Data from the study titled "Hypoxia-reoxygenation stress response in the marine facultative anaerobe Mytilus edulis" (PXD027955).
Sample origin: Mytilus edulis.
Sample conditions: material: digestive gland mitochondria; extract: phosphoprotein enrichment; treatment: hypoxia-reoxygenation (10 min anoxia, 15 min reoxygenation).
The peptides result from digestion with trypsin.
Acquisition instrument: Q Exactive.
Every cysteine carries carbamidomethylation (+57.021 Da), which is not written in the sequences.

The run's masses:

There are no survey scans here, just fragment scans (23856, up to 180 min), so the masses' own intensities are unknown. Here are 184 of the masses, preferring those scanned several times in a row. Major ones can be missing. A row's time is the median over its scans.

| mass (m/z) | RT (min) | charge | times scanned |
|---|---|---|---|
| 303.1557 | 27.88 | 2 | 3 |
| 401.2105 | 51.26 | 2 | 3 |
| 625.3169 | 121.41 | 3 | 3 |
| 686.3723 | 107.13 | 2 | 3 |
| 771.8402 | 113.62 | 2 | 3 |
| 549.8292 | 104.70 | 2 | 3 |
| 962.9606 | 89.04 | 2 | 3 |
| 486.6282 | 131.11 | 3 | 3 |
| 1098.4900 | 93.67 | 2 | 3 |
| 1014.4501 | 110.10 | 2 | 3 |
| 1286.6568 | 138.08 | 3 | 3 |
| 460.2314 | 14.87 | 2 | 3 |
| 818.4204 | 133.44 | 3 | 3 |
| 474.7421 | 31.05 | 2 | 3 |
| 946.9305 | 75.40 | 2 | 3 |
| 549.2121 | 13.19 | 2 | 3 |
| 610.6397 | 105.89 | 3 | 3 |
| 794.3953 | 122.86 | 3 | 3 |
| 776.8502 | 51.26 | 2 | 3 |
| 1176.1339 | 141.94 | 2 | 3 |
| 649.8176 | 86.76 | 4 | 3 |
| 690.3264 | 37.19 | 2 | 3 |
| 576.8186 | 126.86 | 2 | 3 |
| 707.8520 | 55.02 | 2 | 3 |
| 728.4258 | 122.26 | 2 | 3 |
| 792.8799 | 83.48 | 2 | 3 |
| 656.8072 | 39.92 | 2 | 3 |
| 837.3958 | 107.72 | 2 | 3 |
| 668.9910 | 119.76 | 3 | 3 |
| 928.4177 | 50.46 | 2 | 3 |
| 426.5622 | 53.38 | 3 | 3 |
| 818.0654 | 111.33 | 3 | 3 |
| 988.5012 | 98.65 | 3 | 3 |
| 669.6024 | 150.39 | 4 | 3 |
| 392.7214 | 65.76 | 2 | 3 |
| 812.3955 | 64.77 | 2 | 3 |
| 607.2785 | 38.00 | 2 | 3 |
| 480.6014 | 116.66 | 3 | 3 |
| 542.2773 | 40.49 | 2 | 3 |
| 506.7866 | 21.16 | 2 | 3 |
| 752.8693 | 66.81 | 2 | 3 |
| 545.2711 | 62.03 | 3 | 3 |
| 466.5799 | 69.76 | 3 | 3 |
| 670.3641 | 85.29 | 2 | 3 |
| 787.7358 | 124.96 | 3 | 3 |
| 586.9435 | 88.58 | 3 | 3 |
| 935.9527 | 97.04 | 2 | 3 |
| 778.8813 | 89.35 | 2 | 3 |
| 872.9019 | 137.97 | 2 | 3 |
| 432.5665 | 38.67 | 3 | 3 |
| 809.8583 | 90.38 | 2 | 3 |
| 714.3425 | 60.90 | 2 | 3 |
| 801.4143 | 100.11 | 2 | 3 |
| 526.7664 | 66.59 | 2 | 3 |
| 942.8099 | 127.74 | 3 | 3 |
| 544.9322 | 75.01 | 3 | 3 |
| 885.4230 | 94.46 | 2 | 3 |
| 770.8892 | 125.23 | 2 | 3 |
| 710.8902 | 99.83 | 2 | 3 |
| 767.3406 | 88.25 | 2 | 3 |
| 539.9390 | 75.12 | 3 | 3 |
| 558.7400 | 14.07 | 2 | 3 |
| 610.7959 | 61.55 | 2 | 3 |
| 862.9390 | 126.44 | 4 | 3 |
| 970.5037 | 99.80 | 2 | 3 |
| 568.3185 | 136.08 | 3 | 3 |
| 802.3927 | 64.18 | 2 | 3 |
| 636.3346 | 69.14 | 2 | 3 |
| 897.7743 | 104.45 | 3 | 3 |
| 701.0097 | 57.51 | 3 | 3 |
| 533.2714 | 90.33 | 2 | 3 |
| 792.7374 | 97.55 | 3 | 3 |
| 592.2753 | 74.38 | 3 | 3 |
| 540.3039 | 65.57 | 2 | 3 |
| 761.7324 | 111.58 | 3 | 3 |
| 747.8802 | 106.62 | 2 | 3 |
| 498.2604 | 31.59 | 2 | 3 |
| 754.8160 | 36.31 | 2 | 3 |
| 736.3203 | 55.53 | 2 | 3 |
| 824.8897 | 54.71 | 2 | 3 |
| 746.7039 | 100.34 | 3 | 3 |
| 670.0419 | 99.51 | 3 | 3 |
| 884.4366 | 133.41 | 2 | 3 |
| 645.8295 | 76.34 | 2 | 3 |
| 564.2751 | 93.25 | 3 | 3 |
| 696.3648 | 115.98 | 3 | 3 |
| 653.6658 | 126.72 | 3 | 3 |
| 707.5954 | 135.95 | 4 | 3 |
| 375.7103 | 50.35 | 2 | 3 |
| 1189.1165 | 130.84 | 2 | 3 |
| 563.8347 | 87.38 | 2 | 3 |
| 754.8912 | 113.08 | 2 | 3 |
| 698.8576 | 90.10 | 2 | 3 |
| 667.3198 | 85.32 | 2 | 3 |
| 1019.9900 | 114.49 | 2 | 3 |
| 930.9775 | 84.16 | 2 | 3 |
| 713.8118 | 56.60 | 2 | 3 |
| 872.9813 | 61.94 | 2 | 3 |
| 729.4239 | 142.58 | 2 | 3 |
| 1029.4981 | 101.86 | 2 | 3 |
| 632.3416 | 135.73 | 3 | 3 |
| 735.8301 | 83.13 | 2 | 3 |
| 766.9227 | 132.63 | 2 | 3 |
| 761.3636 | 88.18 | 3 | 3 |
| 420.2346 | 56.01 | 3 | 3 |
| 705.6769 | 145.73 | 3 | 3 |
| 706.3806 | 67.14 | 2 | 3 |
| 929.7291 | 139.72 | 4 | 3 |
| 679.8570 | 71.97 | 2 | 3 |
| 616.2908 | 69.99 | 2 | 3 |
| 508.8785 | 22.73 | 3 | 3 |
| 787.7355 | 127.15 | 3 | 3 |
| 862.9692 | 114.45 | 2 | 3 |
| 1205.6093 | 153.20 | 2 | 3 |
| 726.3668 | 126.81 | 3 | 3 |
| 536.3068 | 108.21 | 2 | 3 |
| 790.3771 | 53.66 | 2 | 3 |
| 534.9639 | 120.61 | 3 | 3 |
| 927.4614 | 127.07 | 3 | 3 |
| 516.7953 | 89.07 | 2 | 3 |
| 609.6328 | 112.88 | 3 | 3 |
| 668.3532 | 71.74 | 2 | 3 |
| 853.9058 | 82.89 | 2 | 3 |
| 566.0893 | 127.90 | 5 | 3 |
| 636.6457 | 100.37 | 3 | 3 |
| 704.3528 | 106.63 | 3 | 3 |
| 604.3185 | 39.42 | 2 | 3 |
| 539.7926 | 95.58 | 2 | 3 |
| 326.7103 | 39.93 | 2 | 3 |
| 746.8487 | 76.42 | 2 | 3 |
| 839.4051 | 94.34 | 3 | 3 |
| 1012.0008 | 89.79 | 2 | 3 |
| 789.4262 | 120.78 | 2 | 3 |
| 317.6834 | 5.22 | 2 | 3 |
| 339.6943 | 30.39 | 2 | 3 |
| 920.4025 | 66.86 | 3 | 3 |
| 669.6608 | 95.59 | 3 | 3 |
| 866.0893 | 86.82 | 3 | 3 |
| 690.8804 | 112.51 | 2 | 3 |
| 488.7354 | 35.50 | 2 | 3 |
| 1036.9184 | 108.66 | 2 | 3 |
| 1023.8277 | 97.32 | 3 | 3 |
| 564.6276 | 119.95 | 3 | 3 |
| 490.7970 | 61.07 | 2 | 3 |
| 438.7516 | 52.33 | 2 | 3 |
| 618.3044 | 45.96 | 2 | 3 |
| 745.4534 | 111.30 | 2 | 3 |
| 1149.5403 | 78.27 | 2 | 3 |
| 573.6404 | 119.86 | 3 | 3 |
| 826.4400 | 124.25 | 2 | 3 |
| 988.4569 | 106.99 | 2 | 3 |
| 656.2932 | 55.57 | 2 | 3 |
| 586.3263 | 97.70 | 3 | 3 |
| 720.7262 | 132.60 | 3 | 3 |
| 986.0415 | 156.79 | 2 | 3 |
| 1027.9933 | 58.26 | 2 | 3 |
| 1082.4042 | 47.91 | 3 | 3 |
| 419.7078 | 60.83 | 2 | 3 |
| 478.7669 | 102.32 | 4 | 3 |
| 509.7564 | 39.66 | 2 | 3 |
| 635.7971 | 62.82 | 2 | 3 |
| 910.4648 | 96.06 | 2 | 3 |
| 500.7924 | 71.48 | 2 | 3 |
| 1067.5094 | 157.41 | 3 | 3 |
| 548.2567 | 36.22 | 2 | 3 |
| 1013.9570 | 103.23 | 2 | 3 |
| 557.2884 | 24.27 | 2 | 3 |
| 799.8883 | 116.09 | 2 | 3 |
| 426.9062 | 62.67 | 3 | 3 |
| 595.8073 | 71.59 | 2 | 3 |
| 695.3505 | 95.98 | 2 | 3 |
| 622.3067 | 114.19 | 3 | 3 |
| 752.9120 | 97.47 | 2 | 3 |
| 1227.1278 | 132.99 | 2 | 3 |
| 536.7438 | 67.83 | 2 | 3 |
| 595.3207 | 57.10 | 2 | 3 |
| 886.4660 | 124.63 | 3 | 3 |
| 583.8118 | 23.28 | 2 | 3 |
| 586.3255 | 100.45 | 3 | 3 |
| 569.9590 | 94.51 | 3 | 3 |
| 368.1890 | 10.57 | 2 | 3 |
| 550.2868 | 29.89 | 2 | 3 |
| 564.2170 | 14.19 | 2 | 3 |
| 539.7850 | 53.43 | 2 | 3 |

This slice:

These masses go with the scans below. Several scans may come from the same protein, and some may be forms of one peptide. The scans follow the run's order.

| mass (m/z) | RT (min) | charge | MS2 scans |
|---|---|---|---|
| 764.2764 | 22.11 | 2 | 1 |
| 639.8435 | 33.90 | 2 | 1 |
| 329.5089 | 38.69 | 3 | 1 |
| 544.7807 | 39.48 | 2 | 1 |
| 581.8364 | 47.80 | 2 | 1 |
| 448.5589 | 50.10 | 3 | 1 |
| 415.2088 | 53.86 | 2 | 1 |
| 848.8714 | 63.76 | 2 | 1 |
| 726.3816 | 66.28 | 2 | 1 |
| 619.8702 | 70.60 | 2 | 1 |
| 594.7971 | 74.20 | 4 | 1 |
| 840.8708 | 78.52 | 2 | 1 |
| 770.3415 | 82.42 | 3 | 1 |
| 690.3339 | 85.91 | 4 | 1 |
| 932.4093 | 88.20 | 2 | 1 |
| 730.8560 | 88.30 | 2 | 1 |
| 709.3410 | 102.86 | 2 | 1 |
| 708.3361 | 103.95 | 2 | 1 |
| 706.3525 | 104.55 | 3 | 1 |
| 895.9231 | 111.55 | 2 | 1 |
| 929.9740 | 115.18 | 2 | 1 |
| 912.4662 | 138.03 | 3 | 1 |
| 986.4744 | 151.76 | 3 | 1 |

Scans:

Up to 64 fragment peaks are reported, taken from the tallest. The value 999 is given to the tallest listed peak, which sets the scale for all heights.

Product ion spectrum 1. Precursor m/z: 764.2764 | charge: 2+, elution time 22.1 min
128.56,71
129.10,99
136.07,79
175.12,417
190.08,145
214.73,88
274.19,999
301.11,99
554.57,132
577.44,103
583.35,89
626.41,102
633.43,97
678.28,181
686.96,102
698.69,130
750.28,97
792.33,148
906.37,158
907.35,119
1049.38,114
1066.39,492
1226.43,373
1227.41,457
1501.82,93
Identified fragments: 175.12 y1+ +R; 274.19 y2+ +V; 678.28 y5+ +CED; 792.33 y6+ +N; 906.37 y7+ +N; 1066.39 y8+ +C; 1226.43 y9+ +C; 301.11 b3+ +DGQ; 1049.38 y8-NH3+
Suggested sequence: DGQCCNNCEDVR at M+1 (0.99)

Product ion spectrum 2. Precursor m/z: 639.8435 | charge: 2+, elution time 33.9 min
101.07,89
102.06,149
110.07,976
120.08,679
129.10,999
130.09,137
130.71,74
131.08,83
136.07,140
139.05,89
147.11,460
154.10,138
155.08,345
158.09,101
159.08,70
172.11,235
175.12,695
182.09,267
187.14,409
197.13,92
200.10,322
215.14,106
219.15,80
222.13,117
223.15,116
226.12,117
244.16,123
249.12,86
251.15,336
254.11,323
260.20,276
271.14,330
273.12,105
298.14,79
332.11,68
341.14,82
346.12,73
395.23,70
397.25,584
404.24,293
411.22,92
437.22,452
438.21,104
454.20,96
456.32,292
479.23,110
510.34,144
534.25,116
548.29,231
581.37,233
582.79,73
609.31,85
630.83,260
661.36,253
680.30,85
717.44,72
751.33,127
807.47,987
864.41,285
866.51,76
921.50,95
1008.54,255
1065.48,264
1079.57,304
Identified fragments: 147.11 y1+ +K; 260.20 y2+ +L; 397.25 y3+ +H; 510.34 y4+ +I; 581.37 y5+ +A; 807.47 y7+ +PE; 404.24 y7++; 921.50 y8+ +N; 1008.54 y9+ +S; 200.10 b2+ +QA; 271.14 b3+ +A; 129.10 y1-H2O+; 130.09 y1-NH3+; 182.09 b2-H2O+; 254.11 b3-NH3+; 341.14 b4-NH3+; 454.20 b5-H2O+; 680.30 b7-H2O+; 751.33 b8-H2O+; 864.41 b9-H2O+; 101.07 a1+; 172.11 a2+; 630.83 p-H2O++; 131.08 internal-AS-CO; 159.08 internal-AS; 223.15 internal-IH-CO; 251.15 internal-IH; 273.12 internal-ASN; 298.14 internal-PEA; 411.22 internal-PEAI; 661.36 internal-PEAIHL; 102.06 immonium E; 110.07 immonium H
Suggested sequence: QAASNPEAIHLK (0.99)

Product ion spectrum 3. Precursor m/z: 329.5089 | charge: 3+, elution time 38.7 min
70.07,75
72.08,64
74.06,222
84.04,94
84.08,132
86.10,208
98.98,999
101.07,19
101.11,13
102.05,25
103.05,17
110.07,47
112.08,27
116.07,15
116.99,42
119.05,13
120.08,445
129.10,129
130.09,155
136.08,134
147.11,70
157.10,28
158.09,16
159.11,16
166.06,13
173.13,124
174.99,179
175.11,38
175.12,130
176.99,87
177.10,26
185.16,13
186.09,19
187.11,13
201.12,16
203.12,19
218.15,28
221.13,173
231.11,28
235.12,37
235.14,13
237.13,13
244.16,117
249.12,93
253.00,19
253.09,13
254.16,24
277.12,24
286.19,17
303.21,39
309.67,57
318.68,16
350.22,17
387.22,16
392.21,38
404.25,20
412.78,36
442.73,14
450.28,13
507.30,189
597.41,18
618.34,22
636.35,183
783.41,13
Identified fragments: 175.12 y1+ +R; 303.21 y2+ +K; 450.28 y3+ +F; 507.30 y4+ +G; 254.16 y4++; 636.35 y5+ +E; 318.68 y5++; 783.41 y6+ +F; 392.21 y6++; 442.73 y7++ +T; 158.09 y1-NH3+; 286.19 y2-NH3+; 618.34 y5-H2O+; 309.67 y5-H2O++; 74.06 a1+; 175.11 a2+; 84.04 immonium E-H2O; 84.08 immonium K-NH3; 101.11 immonium K; 102.05 immonium E; 120.08 immonium F
Suggested sequence: TTFEGFKR at M+1 (0.99)

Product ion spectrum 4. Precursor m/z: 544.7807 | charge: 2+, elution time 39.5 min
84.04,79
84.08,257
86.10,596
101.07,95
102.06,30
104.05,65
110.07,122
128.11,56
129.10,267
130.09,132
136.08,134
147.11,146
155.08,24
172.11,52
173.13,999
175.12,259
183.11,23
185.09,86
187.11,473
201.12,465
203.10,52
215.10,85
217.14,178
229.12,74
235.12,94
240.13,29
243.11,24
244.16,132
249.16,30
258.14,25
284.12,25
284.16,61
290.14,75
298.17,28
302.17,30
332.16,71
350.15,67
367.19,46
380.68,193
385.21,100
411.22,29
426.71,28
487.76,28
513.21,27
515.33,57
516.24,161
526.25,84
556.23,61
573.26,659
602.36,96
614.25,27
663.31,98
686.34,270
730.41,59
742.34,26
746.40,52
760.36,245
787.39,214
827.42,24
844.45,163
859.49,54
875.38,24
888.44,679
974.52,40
Identified fragments: 175.12 y1+ +R; 290.14 y2+ +D; 516.24 y4+ +PE; 573.26 y5+ +G; 686.34 y6+ +I; 787.39 y7+ +T; 888.44 y8+ +T; 201.12 b2+ +TV; 302.17 b3+ +T; 556.23 y5-NH3+; 183.11 b2-H2O+; 284.16 b3-H2O+; 385.21 b4-H2O+; 173.13 a2+; 155.08 internal-GP; 185.09 internal-TT-H2O; 203.10 internal-TT; 284.12 internal-GPE; 84.04 immonium E-H2O; 86.10 immonium L/I; 102.06 immonium E
Suggested sequence: TVTTIGPEDR (0.99)
Likely co-fragmented peptide: DVDPHDYTK, 2+, precursor 545.25. Ions: 147.11 y1+; 215.10 b2+; 411.22 y3+; 526.25 y4+; 663.31 y5+; 760.36 y6+

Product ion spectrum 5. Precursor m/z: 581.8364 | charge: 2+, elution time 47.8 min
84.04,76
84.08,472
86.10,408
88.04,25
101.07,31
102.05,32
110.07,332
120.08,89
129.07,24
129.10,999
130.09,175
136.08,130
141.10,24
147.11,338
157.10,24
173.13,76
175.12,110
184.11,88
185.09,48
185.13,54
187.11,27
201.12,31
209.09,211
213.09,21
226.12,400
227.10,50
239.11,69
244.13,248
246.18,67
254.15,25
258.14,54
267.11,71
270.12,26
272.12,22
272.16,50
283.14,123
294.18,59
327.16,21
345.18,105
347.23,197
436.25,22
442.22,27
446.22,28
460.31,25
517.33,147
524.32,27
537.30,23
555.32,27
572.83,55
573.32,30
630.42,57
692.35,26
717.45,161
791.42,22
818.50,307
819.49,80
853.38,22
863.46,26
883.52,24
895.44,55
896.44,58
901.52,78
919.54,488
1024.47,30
Identified fragments: 147.11 y1+ +K; 246.18 y2+ +V; 347.23 y3+ +T; 460.31 y4+ +I; 517.33 y5+ +G; 630.42 y6+ +L; 717.45 y7+ +S; 818.50 y8+ +T; 919.54 y9+ +T; 524.32 y10++ +K; 244.13 b2+ +DK; 345.18 b3+ +T; 446.22 b4+ +T; 129.10 y1-H2O+; 130.09 y1-NH3+; 901.52 y9-H2O+; 226.12 b2-H2O+; 227.10 b2-NH3+; 327.16 b3-H2O+; 88.04 a1+; 572.83 p-H2O++; 573.32 p-NH3++; 173.13 internal-SL-CO; 201.12 internal-SL; 254.15 internal-GIT-H2O; 258.14 internal-SLG; 272.16 internal-GIT; 84.08 immonium K-NH3; 86.10 immonium L/I
Suggested sequence: DKTTSLGITVK (0.99)

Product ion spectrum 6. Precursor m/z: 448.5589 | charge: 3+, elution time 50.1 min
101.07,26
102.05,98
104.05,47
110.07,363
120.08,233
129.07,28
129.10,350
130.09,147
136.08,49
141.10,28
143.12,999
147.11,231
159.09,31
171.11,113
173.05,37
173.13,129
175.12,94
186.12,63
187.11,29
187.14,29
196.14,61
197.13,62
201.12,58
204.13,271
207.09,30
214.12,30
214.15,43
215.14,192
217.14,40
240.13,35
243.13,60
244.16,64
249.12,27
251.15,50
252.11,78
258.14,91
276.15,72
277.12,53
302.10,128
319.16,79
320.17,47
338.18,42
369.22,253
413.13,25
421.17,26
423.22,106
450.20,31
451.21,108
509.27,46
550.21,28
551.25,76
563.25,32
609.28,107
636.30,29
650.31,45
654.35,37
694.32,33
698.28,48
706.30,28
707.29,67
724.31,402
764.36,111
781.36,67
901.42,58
Identified fragments: 147.11 y1+ +K; 204.13 y2+ +G; 319.16 y3+ +D; 450.20 y4+ +M; 551.25 y5+ +T; 650.31 y6+ +V; 764.36 y7+ +N; 901.42 y8+ +H; 451.21 y8++; 243.13 b2+ +LE; 129.10 y1-H2O+; 130.09 y1-NH3+; 186.12 y2-H2O+; 187.11 y2-NH3+; 215.14 a2+; 320.17 internal-SIH-H2O; 338.18 internal-SIH; 102.05 immonium E; 104.05 immonium M; 110.07 immonium H
Suggested sequence: LESIHNVTMDGK (0.99)

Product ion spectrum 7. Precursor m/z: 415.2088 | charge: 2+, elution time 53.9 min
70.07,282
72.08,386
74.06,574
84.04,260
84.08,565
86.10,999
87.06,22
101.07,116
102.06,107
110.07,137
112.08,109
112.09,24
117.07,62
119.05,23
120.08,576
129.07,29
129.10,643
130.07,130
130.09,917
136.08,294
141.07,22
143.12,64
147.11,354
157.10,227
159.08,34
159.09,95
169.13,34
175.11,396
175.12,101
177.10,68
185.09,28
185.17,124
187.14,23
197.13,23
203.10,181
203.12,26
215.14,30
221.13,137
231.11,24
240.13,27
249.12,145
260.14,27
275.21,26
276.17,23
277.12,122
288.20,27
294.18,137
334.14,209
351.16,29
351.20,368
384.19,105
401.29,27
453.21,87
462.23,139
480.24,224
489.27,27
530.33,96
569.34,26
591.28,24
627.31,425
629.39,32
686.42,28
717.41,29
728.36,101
Identified fragments: 147.11 y1+ +K; 294.18 y2+ +F; 351.20 y3+ +G; 480.24 y4+ +E; 627.31 y5+ +F; 728.36 y6+ +T; 203.10 b2+ +TT; 129.10 y1-H2O+; 130.09 y1-NH3+; 276.17 y2-H2O+; 462.23 y4-H2O+; 185.09 b2-H2O+; 74.06 a1+; 175.11 a2+; 221.13 internal-TF-CO; 231.11 internal-TF-H2O; 249.12 internal-TF; 277.12 internal-FE; 334.14 internal-FEG; 84.04 immonium E-H2O; 84.08 immonium K-NH3; 102.06 immonium E; 120.08 immonium F
Suggested sequence: TTFEGFK (0.99)

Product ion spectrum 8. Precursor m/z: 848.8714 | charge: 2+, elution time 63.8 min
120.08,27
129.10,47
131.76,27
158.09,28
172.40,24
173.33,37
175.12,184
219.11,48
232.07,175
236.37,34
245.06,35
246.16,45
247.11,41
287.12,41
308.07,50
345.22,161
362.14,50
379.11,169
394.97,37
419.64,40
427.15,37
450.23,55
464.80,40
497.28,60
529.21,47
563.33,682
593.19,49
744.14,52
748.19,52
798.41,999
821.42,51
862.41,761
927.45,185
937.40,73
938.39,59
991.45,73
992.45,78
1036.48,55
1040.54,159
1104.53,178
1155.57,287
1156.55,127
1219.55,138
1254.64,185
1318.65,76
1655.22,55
Identified fragments: 175.12 y1+ +R; 345.22 y3+ +AV; 862.41 y8+; 991.45 y9+ +E; 1104.53 y10+ +L; 1219.55 y11+ +D; 232.07 b2+ +AC; 379.11 b3+ +M[Oxidation]; 158.09 y1-NH3+; 798.41 y8-CH4SO+; 927.45 y9-CH4SO+; 1040.54 y10-CH4SO+; 362.14 internal-M[Oxidation]VD; 992.45 y9+ 13C
Suggested sequence: ACM[Oxidation]VDLEPGTM[Oxidation]DAVR (0.99)

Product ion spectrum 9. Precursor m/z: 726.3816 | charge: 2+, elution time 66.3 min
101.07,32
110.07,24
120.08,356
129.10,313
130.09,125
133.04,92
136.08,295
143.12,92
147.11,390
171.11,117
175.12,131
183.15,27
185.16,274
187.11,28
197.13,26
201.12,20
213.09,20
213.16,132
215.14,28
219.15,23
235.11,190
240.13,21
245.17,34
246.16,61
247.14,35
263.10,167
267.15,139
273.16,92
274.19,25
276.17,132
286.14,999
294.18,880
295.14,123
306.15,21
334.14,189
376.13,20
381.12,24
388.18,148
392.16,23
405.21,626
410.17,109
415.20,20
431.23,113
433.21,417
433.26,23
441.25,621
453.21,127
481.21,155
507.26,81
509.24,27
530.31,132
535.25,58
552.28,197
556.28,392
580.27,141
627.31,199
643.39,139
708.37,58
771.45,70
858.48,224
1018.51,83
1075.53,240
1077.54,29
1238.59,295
Identified fragments: 175.12 y1+ +R; 246.16 y2+ +A; 431.23 y4+ +NA; 530.31 y5+ +V; 643.39 y6+ +L; 771.45 y7+ +Q; 858.48 y8+ +S; 1018.51 y9+ +C; 1075.53 y10+ +G; 1238.59 y11+ +Y; 213.16 b2+ +IV; 185.16 a2+; 376.13 internal-CSQ; 381.12 internal-YGC; 101.07 immonium Q; 133.04 immonium C(cam); 136.08 immonium Y
Suggested sequence: IVYGCSQLVNAAR at M+1 (0.99)

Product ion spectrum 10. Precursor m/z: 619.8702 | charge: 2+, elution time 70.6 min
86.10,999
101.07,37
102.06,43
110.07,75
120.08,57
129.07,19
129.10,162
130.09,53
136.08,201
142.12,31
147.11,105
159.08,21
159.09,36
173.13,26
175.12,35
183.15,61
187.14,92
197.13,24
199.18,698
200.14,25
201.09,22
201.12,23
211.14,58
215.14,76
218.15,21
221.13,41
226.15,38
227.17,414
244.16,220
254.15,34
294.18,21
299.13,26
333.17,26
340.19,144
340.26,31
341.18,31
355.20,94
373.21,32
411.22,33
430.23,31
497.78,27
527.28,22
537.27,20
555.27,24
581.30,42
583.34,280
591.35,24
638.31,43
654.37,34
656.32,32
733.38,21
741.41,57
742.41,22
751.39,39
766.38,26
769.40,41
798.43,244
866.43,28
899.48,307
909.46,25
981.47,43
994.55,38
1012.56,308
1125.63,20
Identified fragments: 147.11 y1+ +K; 244.16 y2+ +P; 373.21 y3+ +E; 583.34 y5+ +PI; 654.37 y6+ +A; 741.41 y7+ +S; 798.43 y8+ +G; 899.48 y9+ +T; 1012.56 y10+ +L; 227.17 b2+ +II; 340.26 b3+ +L; 129.10 y1-H2O+; 130.09 y1-NH3+; 226.15 y2-H2O+; 355.20 y3-H2O+; 994.55 y10-H2O+; 497.78 y10-H2O++; 199.18 a2+; 159.08 internal-TG; 183.15 internal-PI-CO; 187.14 internal-LT-CO; 197.13 internal-LT-H2O; 211.14 internal-PI; 215.14 internal-LT; 340.19 internal-PIE; 411.22 internal-APIE; 86.10 immonium L/I; 102.06 immonium E
Suggested sequence: IILTGSAPIEPK (0.99)

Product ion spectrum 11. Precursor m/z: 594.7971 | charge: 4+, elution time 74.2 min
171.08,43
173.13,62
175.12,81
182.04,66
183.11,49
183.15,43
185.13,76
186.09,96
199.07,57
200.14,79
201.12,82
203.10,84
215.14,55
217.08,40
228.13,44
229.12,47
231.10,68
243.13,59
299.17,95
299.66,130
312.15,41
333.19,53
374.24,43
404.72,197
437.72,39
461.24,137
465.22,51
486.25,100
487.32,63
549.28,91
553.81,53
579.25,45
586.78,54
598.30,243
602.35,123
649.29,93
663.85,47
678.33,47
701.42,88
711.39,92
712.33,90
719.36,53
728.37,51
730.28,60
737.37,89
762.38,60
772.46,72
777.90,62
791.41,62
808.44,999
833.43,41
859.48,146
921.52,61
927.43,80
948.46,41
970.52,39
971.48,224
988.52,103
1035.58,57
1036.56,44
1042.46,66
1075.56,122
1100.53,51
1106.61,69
Identified fragments: 175.12 y1+ +R; 333.19 y3+ +SA; 461.24 y4+ +Q; 598.30 y5+ +H; 299.66 y5++; 711.39 y6+ +I; 808.44 y7+ +P; 404.72 y7++; 921.52 y8+ +I; 1035.58 y9+ +N; 1106.61 y10+ +A; 553.81 y10++; 730.28 b6+; 579.25 b10++; 791.41 y7-NH3+; 199.07 b2-CH4SO+; 185.13 internal-AL; 186.09 internal-AN; 200.14 internal-NL-CO; 215.14 internal-LE-CO; 228.13 internal-NL; 243.13 internal-LE; 299.17 internal-LAN
Suggested sequence: DM[Oxidation]SHDKNLEALANIPIHQSAR (0.99)

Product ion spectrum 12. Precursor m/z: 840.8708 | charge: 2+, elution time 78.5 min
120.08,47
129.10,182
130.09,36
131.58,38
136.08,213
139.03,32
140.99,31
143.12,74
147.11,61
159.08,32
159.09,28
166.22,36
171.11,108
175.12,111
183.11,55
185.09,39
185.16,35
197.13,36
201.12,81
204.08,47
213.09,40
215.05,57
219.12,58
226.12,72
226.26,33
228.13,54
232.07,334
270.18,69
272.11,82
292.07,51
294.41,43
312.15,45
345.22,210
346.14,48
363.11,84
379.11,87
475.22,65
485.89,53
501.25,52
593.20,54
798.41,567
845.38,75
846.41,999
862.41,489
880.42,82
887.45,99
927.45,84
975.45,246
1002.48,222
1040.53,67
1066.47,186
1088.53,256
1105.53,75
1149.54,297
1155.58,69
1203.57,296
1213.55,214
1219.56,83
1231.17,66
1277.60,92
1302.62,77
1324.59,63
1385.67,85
Compared with scan 8, this peptide measures about 16.00 Da lighter. Shared peaks include scan 8's b2+, b3+, y1+ and y3+. Moved by the same mass: scan 8's y8+ to 846.41, y9+ to 975.45, y10+ to 1088.53, y11+ to 1203.57.
Identified fragments: 175.12 y1+ +R; 345.22 y3+ +AV; 846.41 y8+; 975.45 y9+ +E; 1088.53 y10+ +L; 1203.57 y11+ +D; 1302.62 y12+ +V; 232.07 b2+ +AC; 379.11 b3+ +M[Oxidation]; 1385.67 y13-CH4SO+; 204.08 a2+; 475.22 internal-M[Oxidation]VDL
Suggested sequence: ACM[Oxidation]VDLEPGTMDAVR (0.99)

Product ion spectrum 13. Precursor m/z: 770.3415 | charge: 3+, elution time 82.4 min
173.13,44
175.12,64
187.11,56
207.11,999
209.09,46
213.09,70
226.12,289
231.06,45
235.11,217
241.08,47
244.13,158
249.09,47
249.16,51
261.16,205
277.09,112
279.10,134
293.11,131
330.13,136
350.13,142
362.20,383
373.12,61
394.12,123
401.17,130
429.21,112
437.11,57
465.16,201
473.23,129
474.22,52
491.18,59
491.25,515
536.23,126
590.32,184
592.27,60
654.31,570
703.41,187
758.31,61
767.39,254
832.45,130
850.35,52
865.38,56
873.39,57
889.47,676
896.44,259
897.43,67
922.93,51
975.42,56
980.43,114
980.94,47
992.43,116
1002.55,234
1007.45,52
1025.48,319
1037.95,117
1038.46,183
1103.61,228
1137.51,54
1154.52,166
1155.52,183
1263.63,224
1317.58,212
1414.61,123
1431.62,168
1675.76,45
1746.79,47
Identified fragments: 261.16 y2+ +NK; 362.20 y3+ +T; 491.25 y4+ +E; 654.31 y5+ +Y; 767.39 y6+ +L; 896.44 y7+ +E; 1025.48 y8+ +E; 1154.52 y9+ +E; 1317.58 y10+ +Y; 1431.62 y11+ +N; 873.39 y14++ +ADK; 922.93 y15++ +V; 1037.95 y17++ +DD; 235.11 b2+ +AY; 350.13 b3+ +D; 465.16 b4+ +D; 992.43 b9+; 244.13 y2-NH3+; 473.23 y4-H2O+; 1414.61 y11-NH3+; 207.11 a2+; 231.06 internal-DD; 279.10 internal-YD; 293.11 internal-YE; 330.13 internal-DDV; 394.12 internal-YDD; 401.17 internal-DDVA; 429.21 internal-ADKN; 1038.46 y17++ 13C; 1155.52 y9+ 13C
Suggested sequence: AYDDVADKNYEEELYETNK (0.99)

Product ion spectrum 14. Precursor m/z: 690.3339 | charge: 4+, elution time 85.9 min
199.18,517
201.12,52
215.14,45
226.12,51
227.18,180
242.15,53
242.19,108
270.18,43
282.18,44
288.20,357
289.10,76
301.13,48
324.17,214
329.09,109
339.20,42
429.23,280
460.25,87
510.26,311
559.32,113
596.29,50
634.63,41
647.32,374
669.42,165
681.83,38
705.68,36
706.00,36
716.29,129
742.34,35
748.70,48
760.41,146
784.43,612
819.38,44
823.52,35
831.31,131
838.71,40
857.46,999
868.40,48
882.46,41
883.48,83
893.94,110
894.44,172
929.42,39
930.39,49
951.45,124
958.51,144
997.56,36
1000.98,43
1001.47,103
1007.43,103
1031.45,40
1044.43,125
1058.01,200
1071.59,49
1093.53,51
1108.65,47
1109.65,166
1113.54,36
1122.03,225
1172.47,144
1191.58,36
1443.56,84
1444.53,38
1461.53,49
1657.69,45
Identified fragments: 510.26 y4+; 647.32 y5+ +H; 324.17 y5++; 760.41 y6+ +L; 857.46 y7+ +P; 429.23 y7++; 958.51 y8+ +T; 1071.59 y9+ +L; 893.94 y15++; 596.29 y15+++; 634.63 y16+++ +D; 1000.98 y17++ +V; 1058.01 y18++ +N; 1093.53 y19++ +A; 1122.03 y20++ +G; 227.18 b2+ +LI; 199.18 a2+; 215.14 internal-LT; 289.10 internal-CGA; 301.13 internal-HY; 894.44 y15++ 13C
Suggested sequence: LIECGANVDARDEEDLTPLHYTAR (0.99)

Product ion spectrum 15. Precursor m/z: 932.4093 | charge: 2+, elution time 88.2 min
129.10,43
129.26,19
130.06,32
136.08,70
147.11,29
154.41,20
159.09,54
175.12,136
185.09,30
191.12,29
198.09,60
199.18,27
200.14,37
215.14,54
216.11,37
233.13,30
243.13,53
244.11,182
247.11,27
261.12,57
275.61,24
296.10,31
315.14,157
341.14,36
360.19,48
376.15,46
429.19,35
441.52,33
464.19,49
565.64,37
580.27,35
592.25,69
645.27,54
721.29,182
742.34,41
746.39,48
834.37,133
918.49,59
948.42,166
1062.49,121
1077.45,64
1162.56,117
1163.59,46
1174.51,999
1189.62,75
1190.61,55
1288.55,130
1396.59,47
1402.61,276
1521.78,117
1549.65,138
Identified fragments: 175.12 y1+ +R; 464.19 y3+ +CE; 592.25 y4+ +Q; 721.29 y5+ +E; 834.37 y6+ +I; 948.42 y7+ +N; 1077.45 y8+ +E; 1174.51 y9+ +P; 1288.55 y10+ +N; 1549.65 y12+ +FN; 244.11 b2+ +GW; 315.14 b3+ +A; 216.11 a2+; 215.14 internal-IE-CO; 243.13 internal-IE; 341.14 internal-NPE; 159.09 immonium W
Suggested sequence: GWAFNNPENIEQCER (0.99)

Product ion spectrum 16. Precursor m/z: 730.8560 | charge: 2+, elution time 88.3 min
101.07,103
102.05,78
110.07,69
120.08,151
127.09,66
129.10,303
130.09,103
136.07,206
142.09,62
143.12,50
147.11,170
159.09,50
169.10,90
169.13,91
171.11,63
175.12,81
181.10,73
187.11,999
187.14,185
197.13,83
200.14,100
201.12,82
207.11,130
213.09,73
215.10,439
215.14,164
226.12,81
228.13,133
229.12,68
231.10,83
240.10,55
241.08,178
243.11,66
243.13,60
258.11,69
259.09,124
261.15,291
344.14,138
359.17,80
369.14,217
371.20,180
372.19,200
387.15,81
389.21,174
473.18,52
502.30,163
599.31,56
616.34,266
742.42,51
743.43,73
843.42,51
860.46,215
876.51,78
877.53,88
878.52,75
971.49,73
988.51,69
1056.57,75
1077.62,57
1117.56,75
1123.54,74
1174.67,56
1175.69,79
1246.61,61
Identified fragments: 147.11 y1+ +K; 261.15 y2+ +N; 389.21 y3+ +Q; 502.30 y4+ +I; 616.34 y5+ +N; 860.46 y7+ +ML; 988.51 y8+ +Q; 1117.56 y9+ +E; 1246.61 y10+ +E; 215.10 b2+ +DV; 344.14 b3+ +E; 473.18 b4+ +E; 129.10 y1-H2O+; 130.09 y1-NH3+; 371.20 y3-H2O+; 372.19 y3-NH3+; 599.31 y5-NH3+; 971.49 y8-NH3+; 187.11 a2+; 200.14 internal-LN-CO; 201.12 internal-VE-CO; 228.13 internal-LN; 229.12 internal-VE; 231.10 internal-EE-CO; 240.10 internal-EQ-H2O; 241.08 internal-EE-H2O; 243.11 internal-QN; 258.11 internal-EQ; 259.09 internal-EE; 359.17 internal-MLN; 369.14 internal-EEQ-H2O; 387.15 internal-EEQ; 101.07 immonium Q; 102.05 immonium E
Suggested sequence: DVEEQMLNIQNK (0.99)

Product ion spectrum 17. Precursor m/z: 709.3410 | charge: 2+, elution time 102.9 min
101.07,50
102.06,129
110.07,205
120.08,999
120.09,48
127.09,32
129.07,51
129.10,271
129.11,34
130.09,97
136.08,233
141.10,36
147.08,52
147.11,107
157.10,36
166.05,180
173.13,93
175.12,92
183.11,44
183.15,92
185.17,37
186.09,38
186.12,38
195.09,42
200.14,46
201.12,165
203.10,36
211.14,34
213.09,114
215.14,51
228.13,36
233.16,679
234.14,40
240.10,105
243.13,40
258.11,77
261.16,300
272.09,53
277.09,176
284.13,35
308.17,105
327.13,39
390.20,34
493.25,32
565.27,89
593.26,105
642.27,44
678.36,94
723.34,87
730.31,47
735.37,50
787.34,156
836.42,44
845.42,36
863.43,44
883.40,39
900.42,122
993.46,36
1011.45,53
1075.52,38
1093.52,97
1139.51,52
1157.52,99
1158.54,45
Identified fragments: 166.05 y1+ +M[Oxidation]; 593.26 y5+; 730.31 y6+ +H; 787.34 y7+ +G; 900.42 y8+ +L; 1157.52 y10+ +EQ; 261.16 b2+ +FL; 390.20 b3+ +E; 277.09 y2-H2O+; 723.34 y7-CH4SO+; 836.42 y8-CH4SO+; 883.40 y8-NH3+; 1011.45 y9-NH3+; 1139.51 y10-H2O+; 233.16 a2+; 186.09 internal-GQ; 195.09 internal-GH; 215.14 internal-LE-CO; 240.10 internal-EQ-H2O; 243.13 internal-LE; 258.11 internal-EQ; 308.17 internal-LGH; 101.07 immonium Q; 102.06 immonium E; 110.07 immonium H; 120.08 immonium F
Suggested sequence: FLEQLGHLGQEM[Oxidation] (0.99)

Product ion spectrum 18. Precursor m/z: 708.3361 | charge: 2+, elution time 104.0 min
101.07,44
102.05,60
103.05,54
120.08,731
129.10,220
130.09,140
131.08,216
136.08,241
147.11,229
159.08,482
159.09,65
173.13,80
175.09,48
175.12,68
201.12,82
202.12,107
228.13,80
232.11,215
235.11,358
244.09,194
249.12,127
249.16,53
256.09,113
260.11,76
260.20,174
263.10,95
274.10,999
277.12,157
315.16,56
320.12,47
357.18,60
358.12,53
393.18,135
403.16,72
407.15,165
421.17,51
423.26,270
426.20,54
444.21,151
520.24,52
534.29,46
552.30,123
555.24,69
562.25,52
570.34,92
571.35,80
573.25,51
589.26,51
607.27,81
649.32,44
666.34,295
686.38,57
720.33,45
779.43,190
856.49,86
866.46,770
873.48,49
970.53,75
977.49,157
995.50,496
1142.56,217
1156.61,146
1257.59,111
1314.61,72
Identified fragments: 147.11 y1+ +K; 260.20 y2+ +L; 423.26 y3+ +Y; 552.30 y4+ +E; 666.34 y5+ +N; 779.43 y6+ +L; 866.46 y7+ +S; 995.50 y8+ +E; 1142.56 y9+ +F; 1257.59 y10+ +D; 1314.61 y11+ +G; 159.08 b2+ +TG; 274.10 b3+ +D; 421.17 b4+ +F; 129.10 y1-H2O+; 130.09 y1-NH3+; 534.29 y4-H2O+; 649.32 y5-NH3+; 977.49 y8-H2O+; 256.09 b3-H2O+; 403.16 b4-H2O+; 131.08 a2+; 393.18 a4+; 173.13 internal-SL-CO; 201.12 internal-SL; 228.13 internal-LN; 235.11 internal-DF-CO; 244.09 internal-NE; 249.12 internal-FE-CO; 263.10 internal-DF; 277.12 internal-FE; 315.16 internal-SLN; 320.12 internal-GDF; 357.18 internal-LNE; 407.15 internal-NEY; 444.21 internal-ESLN; 520.24 internal-LNEY; 102.05 immonium E; 120.08 immonium F; 136.08 immonium Y
Suggested sequence: TGDFESLNEYLK (0.99)

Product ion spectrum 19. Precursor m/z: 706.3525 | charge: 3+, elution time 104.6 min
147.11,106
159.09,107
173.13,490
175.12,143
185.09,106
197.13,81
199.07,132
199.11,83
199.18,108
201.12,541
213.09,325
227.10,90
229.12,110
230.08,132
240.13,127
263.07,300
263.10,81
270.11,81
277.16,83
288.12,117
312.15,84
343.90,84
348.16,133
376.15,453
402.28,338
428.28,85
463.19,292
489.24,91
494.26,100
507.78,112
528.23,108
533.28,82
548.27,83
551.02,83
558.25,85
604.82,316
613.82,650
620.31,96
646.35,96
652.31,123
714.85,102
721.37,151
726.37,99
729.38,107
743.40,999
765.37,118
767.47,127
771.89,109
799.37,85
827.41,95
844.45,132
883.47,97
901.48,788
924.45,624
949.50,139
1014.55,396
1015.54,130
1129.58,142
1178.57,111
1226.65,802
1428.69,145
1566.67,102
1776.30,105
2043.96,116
Identified fragments: 175.12 y1+ +R; 402.28 y3+ +KV; 646.35 y5+ +ED; 743.40 y6+ +P; 844.45 y7+ +T; 901.48 y8+ +G; 1014.55 y9+ +L; 507.78 y9++; 1129.58 y10+ +D; 1226.65 y11+ +P; 613.82 y11++; 1428.69 y13+ +SD; 714.85 y13++; 201.12 b2+ +SL; 348.16 b3+ +M[Oxidation]; 463.19 b4+ +D; 726.37 y6-NH3+; 827.41 y7-NH3+; 883.47 y8-H2O+; 604.82 y11-H2O++; 558.25 b5-H2O+; 173.13 a2+; 185.09 internal-DP-CO; 199.11 internal-TP; 213.09 internal-DP; 227.10 internal-PE; 229.12 internal-DI; 263.07 internal-M[Oxidation]D; 376.15 internal-LM[Oxidation]D
Suggested sequence: SLM[Oxidation]DIISDPDLGTPEDKVR (0.99)

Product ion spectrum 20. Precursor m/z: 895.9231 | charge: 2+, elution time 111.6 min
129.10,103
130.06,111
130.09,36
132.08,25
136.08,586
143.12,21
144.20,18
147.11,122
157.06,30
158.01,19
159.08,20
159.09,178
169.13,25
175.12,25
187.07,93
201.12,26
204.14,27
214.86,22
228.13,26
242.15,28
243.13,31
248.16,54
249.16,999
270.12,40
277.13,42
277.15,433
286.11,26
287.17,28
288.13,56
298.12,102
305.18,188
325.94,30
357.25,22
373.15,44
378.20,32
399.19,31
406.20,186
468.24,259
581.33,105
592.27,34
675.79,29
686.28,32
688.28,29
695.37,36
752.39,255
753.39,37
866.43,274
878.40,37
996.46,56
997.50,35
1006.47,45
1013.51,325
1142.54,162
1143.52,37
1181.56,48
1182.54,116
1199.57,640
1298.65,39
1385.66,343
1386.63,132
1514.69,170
Identified fragments: 147.11 y1+ +K; 248.16 y2+ +T; 305.18 y3+ +G; 468.24 y4+ +Y; 581.33 y5+ +L; 695.37 y6+ +N; 752.39 y7+ +G; 866.43 y8+ +N; 1013.51 y9+ +F; 1142.54 y10+ +E; 1199.57 y11+ +G; 1385.66 y12+ +W; 1514.69 y13+ +E; 277.15 b2+ +YI; 406.20 b3+ +E; 592.27 b4+ +W; 129.10 y1-H2O+; 130.09 y1-NH3+; 287.17 y3-H2O+; 1181.56 y11-H2O+; 1182.54 y11-NH3+; 249.16 a2+; 378.20 a3+; 187.07 internal-GE; 228.13 internal-NL; 243.13 internal-IE; 286.11 internal-NGN; 373.15 internal-EWG; 136.08 immonium Y; 159.09 immonium W
Suggested sequence: YIEWGEFNGNLYGTK (0.99)

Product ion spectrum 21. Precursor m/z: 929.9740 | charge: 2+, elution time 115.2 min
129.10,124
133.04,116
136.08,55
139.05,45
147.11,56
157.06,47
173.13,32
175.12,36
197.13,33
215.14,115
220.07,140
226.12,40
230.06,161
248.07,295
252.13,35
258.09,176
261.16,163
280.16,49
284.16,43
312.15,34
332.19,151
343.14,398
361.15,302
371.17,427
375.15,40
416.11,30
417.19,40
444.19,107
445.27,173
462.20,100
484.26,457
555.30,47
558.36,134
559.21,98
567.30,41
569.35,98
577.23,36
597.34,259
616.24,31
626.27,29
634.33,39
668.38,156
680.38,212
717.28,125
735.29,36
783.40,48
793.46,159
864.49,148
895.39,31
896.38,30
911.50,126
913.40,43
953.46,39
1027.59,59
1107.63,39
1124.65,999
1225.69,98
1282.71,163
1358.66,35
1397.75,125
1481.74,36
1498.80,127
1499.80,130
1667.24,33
Identified fragments: 147.11 y1+ +K; 261.16 y2+ +N; 332.19 y3+ +A; 445.27 y4+ +L; 558.36 y5+ +L; 1027.59 y9+; 1124.65 y10+ +P; 1225.69 y11+ +T; 1282.71 y12+ +G; 1397.75 y13+ +D; 1498.80 y14+ +T; 248.07 b2+ +CS; 361.15 b3+ +L; 462.20 b4+ +T; 577.23 b5+ +D; 735.29 b7+ +GT; 129.10 y1-H2O+; 911.50 y8-NH3+; 1107.63 y10-NH3+; 1481.74 y14-NH3+; 230.06 b2-H2O+; 343.14 b3-H2O+; 444.19 b4-H2O+; 559.21 b5-H2O+; 616.24 b6-H2O+; 717.28 b7-H2O+; 913.40 b9-H2O+; 133.04 a1+; 220.07 a2+; 197.13 internal-PV; 215.14 internal-LT; 258.09 internal-PC; 371.17 internal-PCL; 375.15 internal-TDGT; 417.19 internal-SLTD; 484.26 internal-PCLL; 567.30 internal-PVPCL; 597.34 internal-PCLLL; 668.38 internal-PCLLLA; 680.38 internal-PVPCLL; 1499.80 y14+ 13C
Suggested sequence: CSLTDGTPVPCLLLANK (0.99)

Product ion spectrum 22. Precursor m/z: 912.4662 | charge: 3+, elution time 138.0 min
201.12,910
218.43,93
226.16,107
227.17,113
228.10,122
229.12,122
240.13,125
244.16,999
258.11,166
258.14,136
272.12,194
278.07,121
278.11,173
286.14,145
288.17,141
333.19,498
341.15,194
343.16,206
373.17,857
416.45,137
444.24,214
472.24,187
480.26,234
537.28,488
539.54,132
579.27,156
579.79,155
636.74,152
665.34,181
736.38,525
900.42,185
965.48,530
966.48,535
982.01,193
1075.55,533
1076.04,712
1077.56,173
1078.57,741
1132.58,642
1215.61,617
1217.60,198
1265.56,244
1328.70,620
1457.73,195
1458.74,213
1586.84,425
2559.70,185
Identified fragments: 333.19 y2+ +WK; 480.26 y3+ +F; 537.28 y4+ +G; 665.34 y5+ +Q; 736.38 y6+ +A; 965.48 y8+ +TQ; 1078.57 y9+ +L; 1215.61 y10+ +H; 1328.70 y11+ +L; 1457.73 y12+ +E; 1076.04 y18++; 1132.58 y19++ +L; 201.12 b2+ +SL; 258.14 b3+ +G; 373.17 b4+ +D; 472.24 b5+ +V; 240.13 b3-H2O+; 444.24 a5+; 258.11 internal-QE; 272.12 internal-GDV; 286.14 internal-LGD; 343.16 internal-N[Deamidated]VQ; 966.48 y8+ 13C; 1458.74 y12+ 13C
Suggested sequence: SLGDVLSTYN[Deamidated]VQELHLTQAQGFWK (0.45); SLGDVLSTYNVQELHLTQAQGFWK at M+1 (0.40); SLGDVLSTYNVQ[Deamidated]ELHLTQAQGFWK (0.05)
Either deamidation, or the instrument picked a heavier isotope.

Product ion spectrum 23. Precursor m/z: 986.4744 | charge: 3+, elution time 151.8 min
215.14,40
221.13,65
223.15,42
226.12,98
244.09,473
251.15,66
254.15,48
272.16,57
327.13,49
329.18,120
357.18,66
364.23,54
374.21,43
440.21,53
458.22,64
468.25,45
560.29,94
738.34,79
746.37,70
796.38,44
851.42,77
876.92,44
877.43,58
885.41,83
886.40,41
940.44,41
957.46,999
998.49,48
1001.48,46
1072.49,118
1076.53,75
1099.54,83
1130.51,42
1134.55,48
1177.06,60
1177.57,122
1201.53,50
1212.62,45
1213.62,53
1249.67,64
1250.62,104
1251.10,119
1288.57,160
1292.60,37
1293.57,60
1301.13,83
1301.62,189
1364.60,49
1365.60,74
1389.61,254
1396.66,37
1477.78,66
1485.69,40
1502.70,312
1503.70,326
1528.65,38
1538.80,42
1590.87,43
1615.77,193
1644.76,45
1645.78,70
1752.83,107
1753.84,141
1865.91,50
Identified fragments: 374.21 y3+ +QAR; 560.29 y4+ +W; 746.37 y5+ +W; 957.46 y7+ +PN; 1072.49 y8+ +D; 1201.53 y9+ +E; 1288.57 y10+ +S; 1389.61 y11+ +T; 1502.70 y12+ +L; 1615.77 y13+ +I; 1752.83 y14+ +H; 876.92 y14++; 1865.91 y15+ +L; 1177.06 y20++; 1301.13 y22++ +TF; 244.09 b3+ +DAG; 357.18 b4+ +L; 458.22 b5+ +T; 1292.60 b23++; 940.44 y7-NH3+; 440.21 b5-H2O+; 329.18 a4+; 215.14 internal-LT; 223.15 internal-LH-CO; 251.15 internal-LH; 254.15 internal-GLT-H2O; 272.16 internal-GLT; 327.13 internal-DPN; 364.23 internal-ILH; 877.43 y14++ 13C; 1177.57 y20++ 13C; 1301.62 y22++ 13C; 1503.70 y12+ 13C; 1753.84 y14+ 13C
Suggested sequence: DAGLTFSDGDILHILTSEDPNWWQAR (0.99)

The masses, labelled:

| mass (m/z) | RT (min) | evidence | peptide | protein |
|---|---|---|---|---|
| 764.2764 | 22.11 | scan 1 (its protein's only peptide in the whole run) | DGQCCNNCEDVR at M+1 | Endoplasmic reticulum-Golgi intermediate compartment protein 3 (A0A8S3PXU0) (rests on one peptide) |
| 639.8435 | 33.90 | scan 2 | QAASNPEAIHLK | Ras-related protein Rab (A0A8S3QP68) |
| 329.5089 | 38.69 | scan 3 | TTFEGFKR at M+1 | Long-chain-fatty-acid--CoA ligase (A0A8S3U202) |
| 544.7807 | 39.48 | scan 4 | TVTTIGPEDR | Long-chain-fatty-acid--CoA ligase (A0A8S3U202) |
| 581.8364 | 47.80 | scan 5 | DKTTSLGITVK | MAGUK p55 subfamily member 6,MAGUK p55 subfamily member 2 (A0A8S3QQ05) |
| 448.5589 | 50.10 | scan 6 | LESIHNVTMDGK | MAGUK p55 subfamily member 6,MAGUK p55 subfamily member 2 (A0A8S3QQ05) |
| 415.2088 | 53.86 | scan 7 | TTFEGFK | Long-chain-fatty-acid--CoA ligase (A0A8S3U202) |
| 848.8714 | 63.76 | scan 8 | ACM[Oxidation]VDLEPGTM[Oxidation]DAVR | Tubulin beta chain (A0A8S3SMX0) |
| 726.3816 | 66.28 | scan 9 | IVYGCSQLVNAAR at M+1 | SCFD1 (A0A8S3R009) |
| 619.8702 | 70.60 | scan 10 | IILTGSAPIEPK | Long-chain-fatty-acid--CoA ligase (A0A8S3U202) |
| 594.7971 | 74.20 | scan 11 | DM[Oxidation]SHDKNLEALANIPIHQSAR | TRPA1 (A0A8S3SII9) |
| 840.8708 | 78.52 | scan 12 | ACM[Oxidation]VDLEPGTMDAVR | Tubulin beta chain (A0A8S3SMX0) |
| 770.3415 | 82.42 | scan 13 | AYDDVADKNYEEELYETNK | MAGUK p55 subfamily member 6,MAGUK p55 subfamily member 2 (A0A8S3QQ05) |
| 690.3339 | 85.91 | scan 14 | LIECGANVDARDEEDLTPLHYTAR | TRPA1 (A0A8S3SII9) |
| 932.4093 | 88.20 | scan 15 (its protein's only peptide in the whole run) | GWAFNNPENIEQCER | Endoplasmic reticulum-Golgi intermediate compartment protein 3 (A0A8S3PXU0) (rests on one peptide) |
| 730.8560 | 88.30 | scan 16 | DVEEQMLNIQNK | Tubulin beta chain (A0A8S3SMX0) |
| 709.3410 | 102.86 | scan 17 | FLEQLGHLGQEM[Oxidation] | SCFD1 (A0A8S3R009) |
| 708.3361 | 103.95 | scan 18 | TGDFESLNEYLK | TRPA1 (A0A8S3SII9) |
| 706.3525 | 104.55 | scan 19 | SLM[Oxidation]DIISDPDLGTPEDKVR | SCFD1 (A0A8S3R009) |
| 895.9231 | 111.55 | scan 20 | YIEWGEFNGNLYGTK | MAGUK p55 subfamily member 6,MAGUK p55 subfamily member 2 (A0A8S3QQ05) |
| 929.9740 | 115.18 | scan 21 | CSLTDGTPVPCLLLANK | Ras-related protein Rab (A0A8S3QP68) |
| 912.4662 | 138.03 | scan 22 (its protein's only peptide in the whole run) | SLGDVLSTYN[Deamidated]VQELHLTQAQGFWK (uncertain) | PIGT (A0A8S3PQI4) (rests on one peptide) |
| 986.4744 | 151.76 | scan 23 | DAGLTFSDGDILHILTSEDPNWWQAR | MAGUK p55 subfamily member 6,MAGUK p55 subfamily member 2 (A0A8S3QQ05) |

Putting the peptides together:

- Scans 1 and 15: 2 peptides of Endoplasmic reticulum-Golgi intermediate compartment protein 3 (MEDL_3341, A0A8S3PXU0). These scans cover residues 157-168 and 175-189 of its 388 residues.
- Scans 2 and 21: 2 peptides of Ras-related protein Rab (MEDL_11333, A0A8S3QP68). These scans cover residues 108-124 and 187-198 of its 212 residues.
- Scans 3, 4, 7 and 10: 4 peptides of Long-chain-fatty-acid--CoA ligase (MEDL_50360, A0A8S3U202). These scans cover residues 75-82, 289-298 and 414-425 of its 682 residues.
- Scans 5, 6, 13, 20 and 23: 5 peptides of MAGUK p55 subfamily member 6,MAGUK p55 subfamily member 2 (MEDL_13447, A0A8S3QQ05). These scans cover residues 110-128, 152-162, 254-279 and 423-449 of its 569 residues.
- Scans 8, 12 and 16: 2 peptides of Tubulin beta chain (MEDL_33024, A0A8S3SMX0). These scans cover residues 63-77 and 325-336 of its 451 residues.
- Scans 9, 17 and 19: 3 peptides of SCFD1 (MEDL_16854, A0A8S3R009). These scans cover residues 424-442 and 610-634 of its 634 residues.
- Scans 11, 14 and 18: 3 peptides of TRPA1 (MEDL_34026, A0A8S3SII9). These scans cover residues 119-151 and 188-211 of its 1102 residues.